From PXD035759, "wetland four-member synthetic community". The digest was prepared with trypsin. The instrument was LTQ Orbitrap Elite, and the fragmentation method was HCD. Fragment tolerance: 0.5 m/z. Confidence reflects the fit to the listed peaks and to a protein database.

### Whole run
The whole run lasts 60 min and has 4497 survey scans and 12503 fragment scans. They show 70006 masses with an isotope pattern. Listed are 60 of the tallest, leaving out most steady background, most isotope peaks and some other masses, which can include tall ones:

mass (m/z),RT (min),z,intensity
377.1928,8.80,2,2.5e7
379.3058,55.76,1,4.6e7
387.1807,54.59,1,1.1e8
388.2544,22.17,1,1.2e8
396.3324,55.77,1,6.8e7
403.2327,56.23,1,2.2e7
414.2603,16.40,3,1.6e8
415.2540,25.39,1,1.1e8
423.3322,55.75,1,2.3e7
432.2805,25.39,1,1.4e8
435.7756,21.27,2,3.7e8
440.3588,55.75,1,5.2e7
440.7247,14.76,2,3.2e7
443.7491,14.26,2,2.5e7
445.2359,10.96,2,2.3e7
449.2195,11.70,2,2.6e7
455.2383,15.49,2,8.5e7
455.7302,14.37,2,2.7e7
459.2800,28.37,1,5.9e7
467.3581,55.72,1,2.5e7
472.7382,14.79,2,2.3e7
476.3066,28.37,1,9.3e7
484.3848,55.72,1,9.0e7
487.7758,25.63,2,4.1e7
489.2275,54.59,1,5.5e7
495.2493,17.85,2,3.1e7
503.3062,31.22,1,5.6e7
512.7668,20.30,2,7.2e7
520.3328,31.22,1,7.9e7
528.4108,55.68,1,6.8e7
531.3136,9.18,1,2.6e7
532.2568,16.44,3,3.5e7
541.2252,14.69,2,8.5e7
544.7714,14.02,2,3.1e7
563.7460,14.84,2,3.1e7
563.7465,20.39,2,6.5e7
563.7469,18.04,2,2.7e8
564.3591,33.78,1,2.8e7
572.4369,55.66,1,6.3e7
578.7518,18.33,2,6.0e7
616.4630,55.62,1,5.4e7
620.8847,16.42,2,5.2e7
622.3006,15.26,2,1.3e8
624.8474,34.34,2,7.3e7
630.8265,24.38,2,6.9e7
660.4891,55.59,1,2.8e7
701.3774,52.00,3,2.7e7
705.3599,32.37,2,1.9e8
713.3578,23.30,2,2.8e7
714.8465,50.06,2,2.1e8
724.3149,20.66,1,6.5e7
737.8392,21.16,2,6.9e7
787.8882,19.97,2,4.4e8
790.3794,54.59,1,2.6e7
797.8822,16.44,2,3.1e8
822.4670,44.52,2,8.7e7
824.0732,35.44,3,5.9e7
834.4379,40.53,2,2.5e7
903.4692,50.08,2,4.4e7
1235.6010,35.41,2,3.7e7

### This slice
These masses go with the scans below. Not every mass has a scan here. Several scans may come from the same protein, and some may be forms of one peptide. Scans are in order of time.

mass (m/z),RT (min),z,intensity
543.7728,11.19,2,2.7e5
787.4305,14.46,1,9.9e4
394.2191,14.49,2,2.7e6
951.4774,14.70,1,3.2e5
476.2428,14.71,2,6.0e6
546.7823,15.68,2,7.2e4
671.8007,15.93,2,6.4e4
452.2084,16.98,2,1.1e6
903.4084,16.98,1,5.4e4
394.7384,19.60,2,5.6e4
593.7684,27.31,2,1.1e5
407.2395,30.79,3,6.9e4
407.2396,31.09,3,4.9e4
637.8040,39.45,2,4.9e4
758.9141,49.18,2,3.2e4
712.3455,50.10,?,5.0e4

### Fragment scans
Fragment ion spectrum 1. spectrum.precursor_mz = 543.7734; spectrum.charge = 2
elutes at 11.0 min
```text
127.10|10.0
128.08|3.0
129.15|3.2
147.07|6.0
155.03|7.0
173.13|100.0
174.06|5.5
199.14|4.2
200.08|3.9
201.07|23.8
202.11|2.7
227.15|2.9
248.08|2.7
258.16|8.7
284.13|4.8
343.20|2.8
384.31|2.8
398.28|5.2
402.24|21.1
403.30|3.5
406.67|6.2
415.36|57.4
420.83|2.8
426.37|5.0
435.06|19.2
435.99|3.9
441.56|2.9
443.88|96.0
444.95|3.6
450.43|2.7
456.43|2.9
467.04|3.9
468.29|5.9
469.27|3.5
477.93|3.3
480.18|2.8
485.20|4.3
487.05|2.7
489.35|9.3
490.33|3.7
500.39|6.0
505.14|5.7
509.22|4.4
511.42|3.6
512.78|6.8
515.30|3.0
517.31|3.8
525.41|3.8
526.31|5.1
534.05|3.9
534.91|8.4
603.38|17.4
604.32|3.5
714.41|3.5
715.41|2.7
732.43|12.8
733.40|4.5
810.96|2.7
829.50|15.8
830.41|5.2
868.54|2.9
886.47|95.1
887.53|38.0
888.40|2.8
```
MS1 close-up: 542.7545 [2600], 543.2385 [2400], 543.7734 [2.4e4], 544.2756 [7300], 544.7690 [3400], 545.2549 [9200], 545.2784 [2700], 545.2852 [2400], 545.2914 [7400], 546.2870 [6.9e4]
Proposed peptide: SIGPENSPGTK (confidence 99%)
Peak annotations: y(1) +K 147.07, y(4) +PGT 402.24, y(5) +S 489.35, y(6) +N 603.38, y(7) +E 732.43, y(8) +P 829.50, y(8)^2 415.36, y(9) +G 886.47, y(9)^2 443.88, b(2) +SI 201.07, b(3) +G 258.16, y(1)-H2O 129.15, y(4)-H2O 384.31, y(7)-H2O 714.41, y(9)-H2O 868.54, a(2) 173.13, precursor-H2O^2 534.91, y(4) isotope 403.30, y(5) isotope 490.33, y(6) isotope 604.32, y(7) isotope 733.40, y(8) isotope 830.41, y(9) isotope 887.53

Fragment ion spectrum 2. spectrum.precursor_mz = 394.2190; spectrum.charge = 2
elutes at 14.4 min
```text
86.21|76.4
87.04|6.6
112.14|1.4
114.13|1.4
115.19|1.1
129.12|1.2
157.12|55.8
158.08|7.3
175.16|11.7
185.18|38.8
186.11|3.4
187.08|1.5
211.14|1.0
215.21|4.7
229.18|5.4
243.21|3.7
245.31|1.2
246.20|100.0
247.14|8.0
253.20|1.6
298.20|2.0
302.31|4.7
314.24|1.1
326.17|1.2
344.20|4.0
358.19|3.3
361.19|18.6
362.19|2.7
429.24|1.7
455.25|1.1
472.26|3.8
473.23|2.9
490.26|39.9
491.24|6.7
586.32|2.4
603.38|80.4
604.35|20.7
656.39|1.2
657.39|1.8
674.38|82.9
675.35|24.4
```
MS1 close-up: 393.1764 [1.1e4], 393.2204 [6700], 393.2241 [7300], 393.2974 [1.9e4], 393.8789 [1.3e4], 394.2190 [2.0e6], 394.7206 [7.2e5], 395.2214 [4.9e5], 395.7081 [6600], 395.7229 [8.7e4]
Proposed peptide: IAIEDAR (confidence 98%)
Peak annotations: y(1) +R 175.16, y(2) +A 246.20, y(3) +D 361.19, y(4) +E 490.26, y(5) +I 603.38, y(5)^2 302.31, y(6) +A 674.38, b(2) +IA 185.18, y(2)-NH3 229.18, y(3)-NH3 344.20, y(4)-H2O 472.26, y(5)-NH3 586.32, a(2) or y(1)-H2O 157.12, y(3) isotope 362.19, y(4) isotope 491.24, y(5) isotope 604.35, y(6) isotope 675.35

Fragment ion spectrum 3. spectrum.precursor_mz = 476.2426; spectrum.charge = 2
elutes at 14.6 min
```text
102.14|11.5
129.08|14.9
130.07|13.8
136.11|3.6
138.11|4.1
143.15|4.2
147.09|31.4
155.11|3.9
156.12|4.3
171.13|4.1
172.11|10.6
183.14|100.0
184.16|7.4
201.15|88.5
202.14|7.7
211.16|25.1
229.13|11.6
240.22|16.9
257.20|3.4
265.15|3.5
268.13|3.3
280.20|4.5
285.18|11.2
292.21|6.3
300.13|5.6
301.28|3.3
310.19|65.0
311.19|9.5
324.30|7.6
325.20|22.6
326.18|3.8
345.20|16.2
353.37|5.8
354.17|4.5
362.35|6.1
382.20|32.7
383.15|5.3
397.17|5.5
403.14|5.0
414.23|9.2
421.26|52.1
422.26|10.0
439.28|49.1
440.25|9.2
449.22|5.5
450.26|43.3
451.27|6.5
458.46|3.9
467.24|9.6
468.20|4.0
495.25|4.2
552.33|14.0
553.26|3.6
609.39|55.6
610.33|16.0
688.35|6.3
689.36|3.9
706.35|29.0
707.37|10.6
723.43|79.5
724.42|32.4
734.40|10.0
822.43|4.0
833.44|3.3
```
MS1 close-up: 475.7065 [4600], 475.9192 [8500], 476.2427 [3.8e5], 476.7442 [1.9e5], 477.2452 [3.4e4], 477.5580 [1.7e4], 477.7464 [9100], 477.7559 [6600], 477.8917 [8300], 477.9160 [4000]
Proposed peptide: EVNGIEYK (confidence 99%)
Peak annotations: y(1) +K 147.09, y(2) +Y 310.19, y(3) +E 439.28, y(4) +I 552.33, y(5) +G 609.39, y(6) +N 723.43, y(6)^2 362.35, y(7) +V 822.43, b(2) +EV 229.13, y(1)-H2O 129.08, y(2)-H2O 292.21, y(3)-H2O 421.26, y(6)-NH3 706.35, b(2)-H2O 211.16, b(3)-H2O 325.20, b(4)-H2O 382.20, b(5)-H2O 495.25, a(1) 102.14, a(2) 201.15, precursor-H2O^2 467.24, Y immonium 136.11, y(3) isotope 440.25, y(4) isotope 553.26, y(5) isotope 610.33, y(6)-NH3 isotope 707.37, y(6) isotope 724.42

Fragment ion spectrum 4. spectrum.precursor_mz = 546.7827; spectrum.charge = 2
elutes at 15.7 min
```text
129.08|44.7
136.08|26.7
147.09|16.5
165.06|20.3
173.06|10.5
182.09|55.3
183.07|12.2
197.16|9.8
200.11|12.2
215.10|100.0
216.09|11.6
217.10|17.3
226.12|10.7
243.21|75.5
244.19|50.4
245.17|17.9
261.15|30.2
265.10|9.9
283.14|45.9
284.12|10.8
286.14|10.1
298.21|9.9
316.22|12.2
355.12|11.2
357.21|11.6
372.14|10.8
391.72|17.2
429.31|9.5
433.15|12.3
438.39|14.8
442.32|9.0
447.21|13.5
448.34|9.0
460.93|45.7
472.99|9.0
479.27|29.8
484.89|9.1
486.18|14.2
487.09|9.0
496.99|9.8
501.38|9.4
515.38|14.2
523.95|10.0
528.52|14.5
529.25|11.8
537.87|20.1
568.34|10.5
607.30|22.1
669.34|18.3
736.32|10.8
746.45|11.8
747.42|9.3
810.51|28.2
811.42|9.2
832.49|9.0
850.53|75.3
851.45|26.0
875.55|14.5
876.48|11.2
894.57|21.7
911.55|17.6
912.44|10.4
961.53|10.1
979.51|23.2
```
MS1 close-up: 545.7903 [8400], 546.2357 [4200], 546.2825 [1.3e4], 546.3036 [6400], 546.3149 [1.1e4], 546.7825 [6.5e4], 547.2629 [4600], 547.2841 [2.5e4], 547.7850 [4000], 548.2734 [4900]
Proposed peptide: LENEKPVTY (confidence 99%)
Peak annotations: y(1) +Y 182.09, y(2) +T 283.14, y(4) +PV 479.27, y(5) +K 607.30, y(6) +E 736.32, y(7) +N 850.53, y(8) +E 979.51, b(2) +LE 243.21, b(3) +N 357.21, b(4) +E 486.18, b(7) +KPV 810.51, b(8) +T 911.55, y(2)-H2O 265.10, y(7)-H2O 832.49, y(8)-H2O 961.53, a(2) 215.10, precursor-H2O^2 537.87, Y immonium 136.08, b(7) isotope 811.42, y(7) isotope 851.45, b(8) isotope 912.44

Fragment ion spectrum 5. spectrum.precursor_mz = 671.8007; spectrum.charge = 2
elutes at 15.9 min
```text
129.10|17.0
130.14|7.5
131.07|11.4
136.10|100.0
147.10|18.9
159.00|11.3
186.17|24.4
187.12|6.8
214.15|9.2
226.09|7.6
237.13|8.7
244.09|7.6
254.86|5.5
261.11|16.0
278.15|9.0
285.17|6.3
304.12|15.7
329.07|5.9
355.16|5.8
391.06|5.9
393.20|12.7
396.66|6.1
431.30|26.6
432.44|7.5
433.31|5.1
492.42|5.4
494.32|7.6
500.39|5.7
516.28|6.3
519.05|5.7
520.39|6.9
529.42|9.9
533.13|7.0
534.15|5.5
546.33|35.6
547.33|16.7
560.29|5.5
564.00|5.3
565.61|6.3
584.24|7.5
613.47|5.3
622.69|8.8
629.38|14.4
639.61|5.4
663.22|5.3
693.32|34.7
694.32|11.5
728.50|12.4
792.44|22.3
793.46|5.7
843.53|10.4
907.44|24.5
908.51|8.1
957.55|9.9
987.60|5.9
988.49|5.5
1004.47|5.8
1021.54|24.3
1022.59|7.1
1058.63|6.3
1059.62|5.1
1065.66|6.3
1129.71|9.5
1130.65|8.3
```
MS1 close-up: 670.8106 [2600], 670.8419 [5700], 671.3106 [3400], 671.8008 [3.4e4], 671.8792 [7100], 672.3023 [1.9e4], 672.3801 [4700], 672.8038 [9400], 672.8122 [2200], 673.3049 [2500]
Proposed peptide: GTYNDVM(+15.99)N(+0.98)GLNK (confidence 98%)
Peak annotations: y(1) +K 147.10, y(2) +N 261.11, y(4) +GL 431.30, y(5) +N(+0.98) 546.33, y(6) +M(+15.99) 693.32, y(7) +V 792.44, y(7)^2 396.66, y(8) +D 907.44, y(9) +N 1021.54, b(2) +GT 159.00, y(1)-H2O 129.10, y(2)-NH3 244.09, y(9)-NH3 1004.47, b(3)-H2O 304.12, b(5)-H2O 533.13, a(2) 131.07, Y immonium 136.10, y(4) isotope 432.44, y(5) isotope 547.33, y(6) isotope 694.32, y(7) isotope 793.46, y(8) isotope 908.51, y(9) isotope 1022.59

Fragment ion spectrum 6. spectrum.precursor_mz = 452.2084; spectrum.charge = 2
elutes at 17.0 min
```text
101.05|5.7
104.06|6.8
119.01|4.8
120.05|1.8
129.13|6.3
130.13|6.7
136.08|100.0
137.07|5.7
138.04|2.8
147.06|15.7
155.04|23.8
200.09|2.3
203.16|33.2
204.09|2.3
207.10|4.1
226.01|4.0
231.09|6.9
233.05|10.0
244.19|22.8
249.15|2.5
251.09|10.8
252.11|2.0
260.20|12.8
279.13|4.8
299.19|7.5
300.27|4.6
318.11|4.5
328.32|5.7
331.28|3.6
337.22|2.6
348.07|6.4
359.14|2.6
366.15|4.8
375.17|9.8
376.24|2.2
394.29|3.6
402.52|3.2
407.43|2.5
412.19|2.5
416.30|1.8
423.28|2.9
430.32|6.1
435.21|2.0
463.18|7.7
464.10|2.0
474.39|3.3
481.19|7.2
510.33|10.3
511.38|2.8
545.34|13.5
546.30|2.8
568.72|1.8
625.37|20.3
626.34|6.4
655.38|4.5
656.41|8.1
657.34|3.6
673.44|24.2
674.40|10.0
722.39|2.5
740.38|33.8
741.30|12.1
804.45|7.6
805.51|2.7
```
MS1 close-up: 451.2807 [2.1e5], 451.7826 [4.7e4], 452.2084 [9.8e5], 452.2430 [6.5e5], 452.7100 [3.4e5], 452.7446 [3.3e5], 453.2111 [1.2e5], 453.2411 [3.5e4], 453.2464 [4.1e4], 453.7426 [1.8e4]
Proposed peptide: YDDSYIK (confidence 99%)
Peak annotations: y(1) +K 147.06, y(2) +I 260.20, y(3) +Y 423.28, y(4) +S 510.33, y(5) +D 625.37, y(6) +D 740.38, b(2) +YD 279.13, b(3) +D 394.29, b(4) +S 481.19, y(1)-H2O 129.13, y(1)-NH3 130.13, y(6)-H2O 722.39, b(4)-H2O 463.18, a(2) 251.09, a(3) 366.15, b(4)-H2O isotope 464.10, y(4) isotope 511.38, y(6) isotope 741.30

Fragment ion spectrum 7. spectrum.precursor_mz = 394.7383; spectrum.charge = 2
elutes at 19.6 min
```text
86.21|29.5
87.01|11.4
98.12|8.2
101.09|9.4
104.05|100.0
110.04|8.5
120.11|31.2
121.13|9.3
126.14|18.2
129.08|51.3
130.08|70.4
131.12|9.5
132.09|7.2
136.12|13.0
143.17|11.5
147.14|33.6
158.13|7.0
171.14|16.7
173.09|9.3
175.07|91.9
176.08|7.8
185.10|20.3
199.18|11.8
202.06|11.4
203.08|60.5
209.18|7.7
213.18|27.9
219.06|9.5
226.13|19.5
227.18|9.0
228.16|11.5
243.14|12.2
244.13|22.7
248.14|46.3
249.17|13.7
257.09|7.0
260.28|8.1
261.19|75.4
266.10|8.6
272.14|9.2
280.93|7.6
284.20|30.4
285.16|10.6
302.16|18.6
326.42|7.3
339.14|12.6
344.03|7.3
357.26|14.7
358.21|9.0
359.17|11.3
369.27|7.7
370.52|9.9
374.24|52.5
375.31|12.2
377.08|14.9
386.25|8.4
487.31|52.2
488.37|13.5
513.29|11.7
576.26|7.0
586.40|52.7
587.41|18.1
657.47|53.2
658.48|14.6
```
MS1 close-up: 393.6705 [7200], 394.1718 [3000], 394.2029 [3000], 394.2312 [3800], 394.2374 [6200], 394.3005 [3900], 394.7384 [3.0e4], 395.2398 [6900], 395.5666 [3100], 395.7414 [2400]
Proposed peptide: MAVLLNK (confidence 99%)
Peak annotations: y(1) +K 147.14, y(2) +N 261.19, y(3) +L 374.24, y(4) +L 487.31, y(5) +V 586.40, y(6) +A 657.47, b(2) +MA 203.08, b(3) +V 302.16, y(1)-H2O 129.08, y(2)-H2O 243.14, y(3)-NH3 357.26, b(2)-H2O 185.10, b(3)-H2O 284.20, a(2) 175.07, y(2)-NH3 or y(4)^2 244.13, L/I immonium 86.21, y(3) isotope 375.31, y(4) isotope 488.37, y(5) isotope 587.41, y(6) isotope 658.48

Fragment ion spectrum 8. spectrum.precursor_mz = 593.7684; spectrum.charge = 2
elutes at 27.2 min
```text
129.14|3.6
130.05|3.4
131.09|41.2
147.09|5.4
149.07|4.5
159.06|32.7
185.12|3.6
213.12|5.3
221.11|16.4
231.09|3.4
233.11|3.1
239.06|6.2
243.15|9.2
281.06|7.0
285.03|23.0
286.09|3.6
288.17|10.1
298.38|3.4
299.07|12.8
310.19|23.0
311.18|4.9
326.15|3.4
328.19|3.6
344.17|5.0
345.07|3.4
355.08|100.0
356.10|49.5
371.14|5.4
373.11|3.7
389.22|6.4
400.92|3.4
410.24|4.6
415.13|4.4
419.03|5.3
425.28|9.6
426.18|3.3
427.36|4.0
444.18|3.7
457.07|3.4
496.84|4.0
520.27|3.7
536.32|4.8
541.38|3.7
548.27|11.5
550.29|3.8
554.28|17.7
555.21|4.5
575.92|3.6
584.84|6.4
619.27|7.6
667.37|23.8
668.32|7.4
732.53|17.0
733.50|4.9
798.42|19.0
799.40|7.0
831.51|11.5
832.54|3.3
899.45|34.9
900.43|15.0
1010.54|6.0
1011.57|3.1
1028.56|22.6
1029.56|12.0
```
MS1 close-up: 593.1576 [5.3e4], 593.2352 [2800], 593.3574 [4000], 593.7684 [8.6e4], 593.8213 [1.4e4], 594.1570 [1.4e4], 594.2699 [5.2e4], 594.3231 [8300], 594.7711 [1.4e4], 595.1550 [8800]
Proposed peptide: SAETMIEDYK (confidence 99%)
Peak annotations: y(1) +K 147.09, y(2) +Y 310.19, y(3) +D 425.28, y(4) +E 554.28, y(5) +I 667.37, y(6) +M 798.42, y(7) +T 899.45, y(8) +E 1028.56, y(9)^2 +A 550.29, b(2) +SA 159.06, b(3) +E 288.17, b(4) +T 389.22, b(5) +M 520.27, y(1)-H2O 129.14, y(4)-H2O 536.32, y(8)-H2O 1010.54, b(4)-H2O 371.14, a(2) 131.09, precursor-H2O^2 584.84, y(3) isotope 426.18, y(4) isotope 555.21, y(5) isotope 668.32, y(6) isotope 799.40, y(7) isotope 900.43, y(8) isotope 1029.56

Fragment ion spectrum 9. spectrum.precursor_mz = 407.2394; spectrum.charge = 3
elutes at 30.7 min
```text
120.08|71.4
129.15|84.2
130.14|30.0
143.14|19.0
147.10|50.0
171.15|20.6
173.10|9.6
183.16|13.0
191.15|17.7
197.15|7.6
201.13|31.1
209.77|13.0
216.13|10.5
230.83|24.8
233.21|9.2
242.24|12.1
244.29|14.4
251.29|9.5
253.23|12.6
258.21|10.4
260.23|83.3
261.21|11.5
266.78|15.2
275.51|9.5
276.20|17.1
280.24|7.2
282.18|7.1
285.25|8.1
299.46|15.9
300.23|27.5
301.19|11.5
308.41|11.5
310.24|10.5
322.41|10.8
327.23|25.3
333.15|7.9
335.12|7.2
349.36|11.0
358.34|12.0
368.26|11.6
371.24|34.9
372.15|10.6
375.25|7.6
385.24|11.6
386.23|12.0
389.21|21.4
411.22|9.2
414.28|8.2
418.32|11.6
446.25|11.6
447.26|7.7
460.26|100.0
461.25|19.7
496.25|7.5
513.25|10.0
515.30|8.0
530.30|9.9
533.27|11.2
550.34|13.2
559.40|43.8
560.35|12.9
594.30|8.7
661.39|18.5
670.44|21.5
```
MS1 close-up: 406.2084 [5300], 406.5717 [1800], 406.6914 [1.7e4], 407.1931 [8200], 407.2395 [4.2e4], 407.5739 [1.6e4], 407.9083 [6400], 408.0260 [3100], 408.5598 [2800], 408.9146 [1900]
Proposed peptide: FKGLSQVAEIK (confidence 99%)
Peak annotations: y(1) +K 147.10, y(2) +I 260.23, y(3) +E 389.21, y(4) +A 460.26, y(5) +V 559.40, y(5)^2 280.24, b(2) +FK 276.20, b(3) +G 333.15, b(4) +L 446.25, b(5) +S 533.27, b(6) +Q 661.39, y(1)-H2O 129.15, y(2)-H2O 242.24, y(3)-H2O 371.24, b(5)-H2O 515.30, a(4) 418.32, b(2)-H2O or b(5)-H2O^2 258.21, F immonium 120.08, y(3)-H2O isotope 372.15, y(4) isotope 461.25, y(5) isotope 560.35

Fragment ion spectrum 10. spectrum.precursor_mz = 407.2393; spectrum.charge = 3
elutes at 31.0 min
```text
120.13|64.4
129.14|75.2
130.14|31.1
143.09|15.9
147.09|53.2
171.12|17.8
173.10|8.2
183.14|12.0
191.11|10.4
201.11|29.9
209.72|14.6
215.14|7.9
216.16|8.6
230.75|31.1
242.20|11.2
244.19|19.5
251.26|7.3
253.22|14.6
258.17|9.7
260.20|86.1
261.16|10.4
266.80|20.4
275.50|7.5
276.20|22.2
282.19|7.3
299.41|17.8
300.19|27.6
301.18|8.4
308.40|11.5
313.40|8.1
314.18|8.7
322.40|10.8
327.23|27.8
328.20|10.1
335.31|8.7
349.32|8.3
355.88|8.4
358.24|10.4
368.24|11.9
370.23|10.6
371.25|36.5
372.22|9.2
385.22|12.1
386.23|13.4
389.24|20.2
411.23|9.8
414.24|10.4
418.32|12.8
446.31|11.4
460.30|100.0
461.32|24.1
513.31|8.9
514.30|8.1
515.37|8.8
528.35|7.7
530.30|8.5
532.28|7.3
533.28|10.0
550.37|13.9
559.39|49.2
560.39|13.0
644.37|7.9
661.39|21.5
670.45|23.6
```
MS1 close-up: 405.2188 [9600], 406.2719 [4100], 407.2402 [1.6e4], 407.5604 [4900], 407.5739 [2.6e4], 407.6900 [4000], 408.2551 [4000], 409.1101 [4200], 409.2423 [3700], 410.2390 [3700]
The same precursor as scan 9 and at about the same time. Recurring here: scan 9's b(4), b(5), b(6), y(1), y(2), y(3), y(4) and y(5).
Proposed peptide: FKGLSQVAEIK (confidence 99%)
Peak annotations: y(1) +K 147.09, y(2) +I 260.20, y(3) +E 389.24, y(4) +A 460.30, y(4)^2 230.75, y(5) +V 559.39, b(2) +FK 276.20, b(4) +GL 446.31, b(5) +S 533.28, b(6) +Q 661.39, y(1)-H2O 129.14, y(2)-H2O 242.20, y(3)-H2O 371.25, b(6)-NH3 644.37, a(4) 418.32, b(2)-H2O or b(5)-H2O^2 258.17, F immonium 120.13, y(4) isotope 461.32, y(5) isotope 560.39

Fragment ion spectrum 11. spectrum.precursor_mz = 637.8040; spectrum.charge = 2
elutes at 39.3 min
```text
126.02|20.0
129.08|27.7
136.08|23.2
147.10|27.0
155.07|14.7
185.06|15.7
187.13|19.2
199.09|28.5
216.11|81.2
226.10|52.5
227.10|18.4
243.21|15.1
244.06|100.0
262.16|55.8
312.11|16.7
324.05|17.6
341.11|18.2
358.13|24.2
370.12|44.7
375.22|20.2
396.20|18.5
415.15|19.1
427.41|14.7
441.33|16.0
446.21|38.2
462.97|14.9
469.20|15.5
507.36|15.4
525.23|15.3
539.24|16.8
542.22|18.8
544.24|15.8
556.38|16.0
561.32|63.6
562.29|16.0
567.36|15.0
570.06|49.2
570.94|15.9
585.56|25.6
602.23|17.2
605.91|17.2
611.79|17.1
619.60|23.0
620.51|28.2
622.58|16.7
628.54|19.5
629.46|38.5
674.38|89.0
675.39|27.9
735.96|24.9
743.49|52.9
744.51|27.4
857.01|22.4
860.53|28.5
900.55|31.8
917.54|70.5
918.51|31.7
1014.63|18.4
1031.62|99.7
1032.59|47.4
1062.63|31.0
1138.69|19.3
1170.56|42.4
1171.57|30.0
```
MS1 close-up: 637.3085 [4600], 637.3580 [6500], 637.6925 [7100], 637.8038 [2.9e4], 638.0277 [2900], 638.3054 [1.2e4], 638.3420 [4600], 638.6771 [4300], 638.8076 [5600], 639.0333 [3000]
Proposed peptide: NENGWLDAIDK (confidence 99%)
Peak annotations: y(1) +K 147.10, y(2) +D 262.16, y(3) +I 375.22, y(4) +A 446.21, y(5) +D 561.32, y(6) +L 674.38, y(7) +W 860.53, y(8) +G 917.54, y(9) +N 1031.62, b(2) +NE 244.06, b(3) +N 358.13, b(4) +G 415.15, b(8) 900.55, y(1)-H2O 129.08, y(5)-NH3 544.24, b(2)-H2O 226.10, b(3)-NH3 341.11, a(2) 216.11, y(5) isotope 562.29, y(6) isotope 675.39, y(8) isotope 918.51, y(9) isotope 1032.59

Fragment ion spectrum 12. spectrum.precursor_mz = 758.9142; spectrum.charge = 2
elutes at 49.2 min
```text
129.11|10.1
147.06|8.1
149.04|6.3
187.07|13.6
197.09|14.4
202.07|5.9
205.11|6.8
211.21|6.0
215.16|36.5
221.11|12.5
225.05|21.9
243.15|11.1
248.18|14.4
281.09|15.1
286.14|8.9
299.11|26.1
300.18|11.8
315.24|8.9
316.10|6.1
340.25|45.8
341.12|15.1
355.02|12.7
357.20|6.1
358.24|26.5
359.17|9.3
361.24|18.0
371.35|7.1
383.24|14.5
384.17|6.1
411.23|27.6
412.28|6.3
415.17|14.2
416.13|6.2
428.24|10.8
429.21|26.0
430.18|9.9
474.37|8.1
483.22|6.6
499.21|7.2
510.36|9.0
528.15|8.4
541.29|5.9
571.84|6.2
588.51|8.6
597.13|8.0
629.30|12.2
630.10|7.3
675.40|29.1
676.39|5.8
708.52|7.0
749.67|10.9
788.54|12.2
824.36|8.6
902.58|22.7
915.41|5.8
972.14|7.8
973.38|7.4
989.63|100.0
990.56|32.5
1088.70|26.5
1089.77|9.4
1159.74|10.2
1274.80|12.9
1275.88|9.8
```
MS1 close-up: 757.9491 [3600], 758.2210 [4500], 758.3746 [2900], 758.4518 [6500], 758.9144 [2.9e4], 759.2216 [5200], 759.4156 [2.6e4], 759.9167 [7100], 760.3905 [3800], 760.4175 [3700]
Proposed peptide: ELDAVSNISNLITK (confidence 99%)
Peak annotations: y(1) +K 147.06, y(2) +T 248.18, y(3) +I 361.24, y(4) +L 474.37, y(5) +N 588.51, y(6) +S 675.40, y(7) +I 788.54, y(8) +N 902.58, y(9) +S 989.63, y(10) +V 1088.70, y(11) +A 1159.74, y(12) +D 1274.80, b(2) +EL 243.15, b(3) +D 358.24, b(4) +A 429.21, y(1)-H2O 129.11, b(3)-H2O 340.25, b(4)-H2O 411.23, b(5)-H2O 510.36, b(8)-H2O 824.36, a(2) 215.16, b(3) isotope 359.17, b(4)-H2O isotope 412.28, b(4) isotope 430.18, y(6) isotope 676.39, y(9) isotope 990.56, y(10) isotope 1089.77, y(12) isotope 1275.88

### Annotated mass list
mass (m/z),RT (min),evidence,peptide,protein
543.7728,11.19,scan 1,SIGPENSPGTK,Respiratory-chain NADH dehydrogenase domain 51 kDa subunit (B8I4Y7)
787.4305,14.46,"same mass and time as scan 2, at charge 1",IAIEDAR,Respiratory-chain NADH dehydrogenase domain 51 kDa subunit (B8I4Y7)
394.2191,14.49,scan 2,IAIEDAR,Respiratory-chain NADH dehydrogenase domain 51 kDa subunit (B8I4Y7)
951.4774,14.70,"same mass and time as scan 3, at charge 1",EVNGIEYK,Propeptide PepSY amd peptidase M4 (B8I195)
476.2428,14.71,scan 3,EVNGIEYK,Propeptide PepSY amd peptidase M4 (B8I195)
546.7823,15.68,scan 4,LENEKPVTY,Propeptide PepSY amd peptidase M4 (B8I195)
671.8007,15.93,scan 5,GTYNDVM(+15.99)N(+0.98)GLNK,Extracellular solute-binding protein family 1 (B8I8V9)
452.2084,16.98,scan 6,YDDSYIK,Propeptide PepSY amd peptidase M4 (B8I195)
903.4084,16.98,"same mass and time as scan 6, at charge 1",YDDSYIK,Propeptide PepSY amd peptidase M4 (B8I195)
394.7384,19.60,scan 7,MAVLLNK,Iron-sulfur cluster-binding/ATPase domain protein (Q72A94)
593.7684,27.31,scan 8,SAETMIEDYK,Propeptide PepSY amd peptidase M4 (B8I195)
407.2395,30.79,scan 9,FKGLSQVAEIK,Propeptide PepSY amd peptidase M4 (B8I195)
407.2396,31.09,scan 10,FKGLSQVAEIK,Propeptide PepSY amd peptidase M4 (B8I195)
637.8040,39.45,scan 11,NENGWLDAIDK,Extracellular solute-binding protein family 1 (B8I8V9)
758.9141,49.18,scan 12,ELDAVSNISNLITK,Propeptide PepSY amd peptidase M4 (B8I195)
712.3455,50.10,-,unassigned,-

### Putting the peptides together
- Scans 1 and 2: 2 peptides of Respiratory-chain NADH dehydrogenase domain 51 kDa subunit (Ccel_2304, B8I4Y7). These scans cover residues 275-281 and 368-378 of its 623 residues.
- Scans 3, 4, 6, 8, 9, 10 and 12: 6 peptides of Propeptide PepSY amd peptidase M4 (Ccel_1339, B8I195). These scans cover residues 154-161, 219-227, 284-297, 407-413, 497-506 and 649-659 of its 718 residues.
- Scans 5 and 11: 2 peptides of Extracellular solute-binding protein family 1 (Ccel_2997, B8I8V9). These scans cover residues 399-409 and 434-445 of its 462 residues.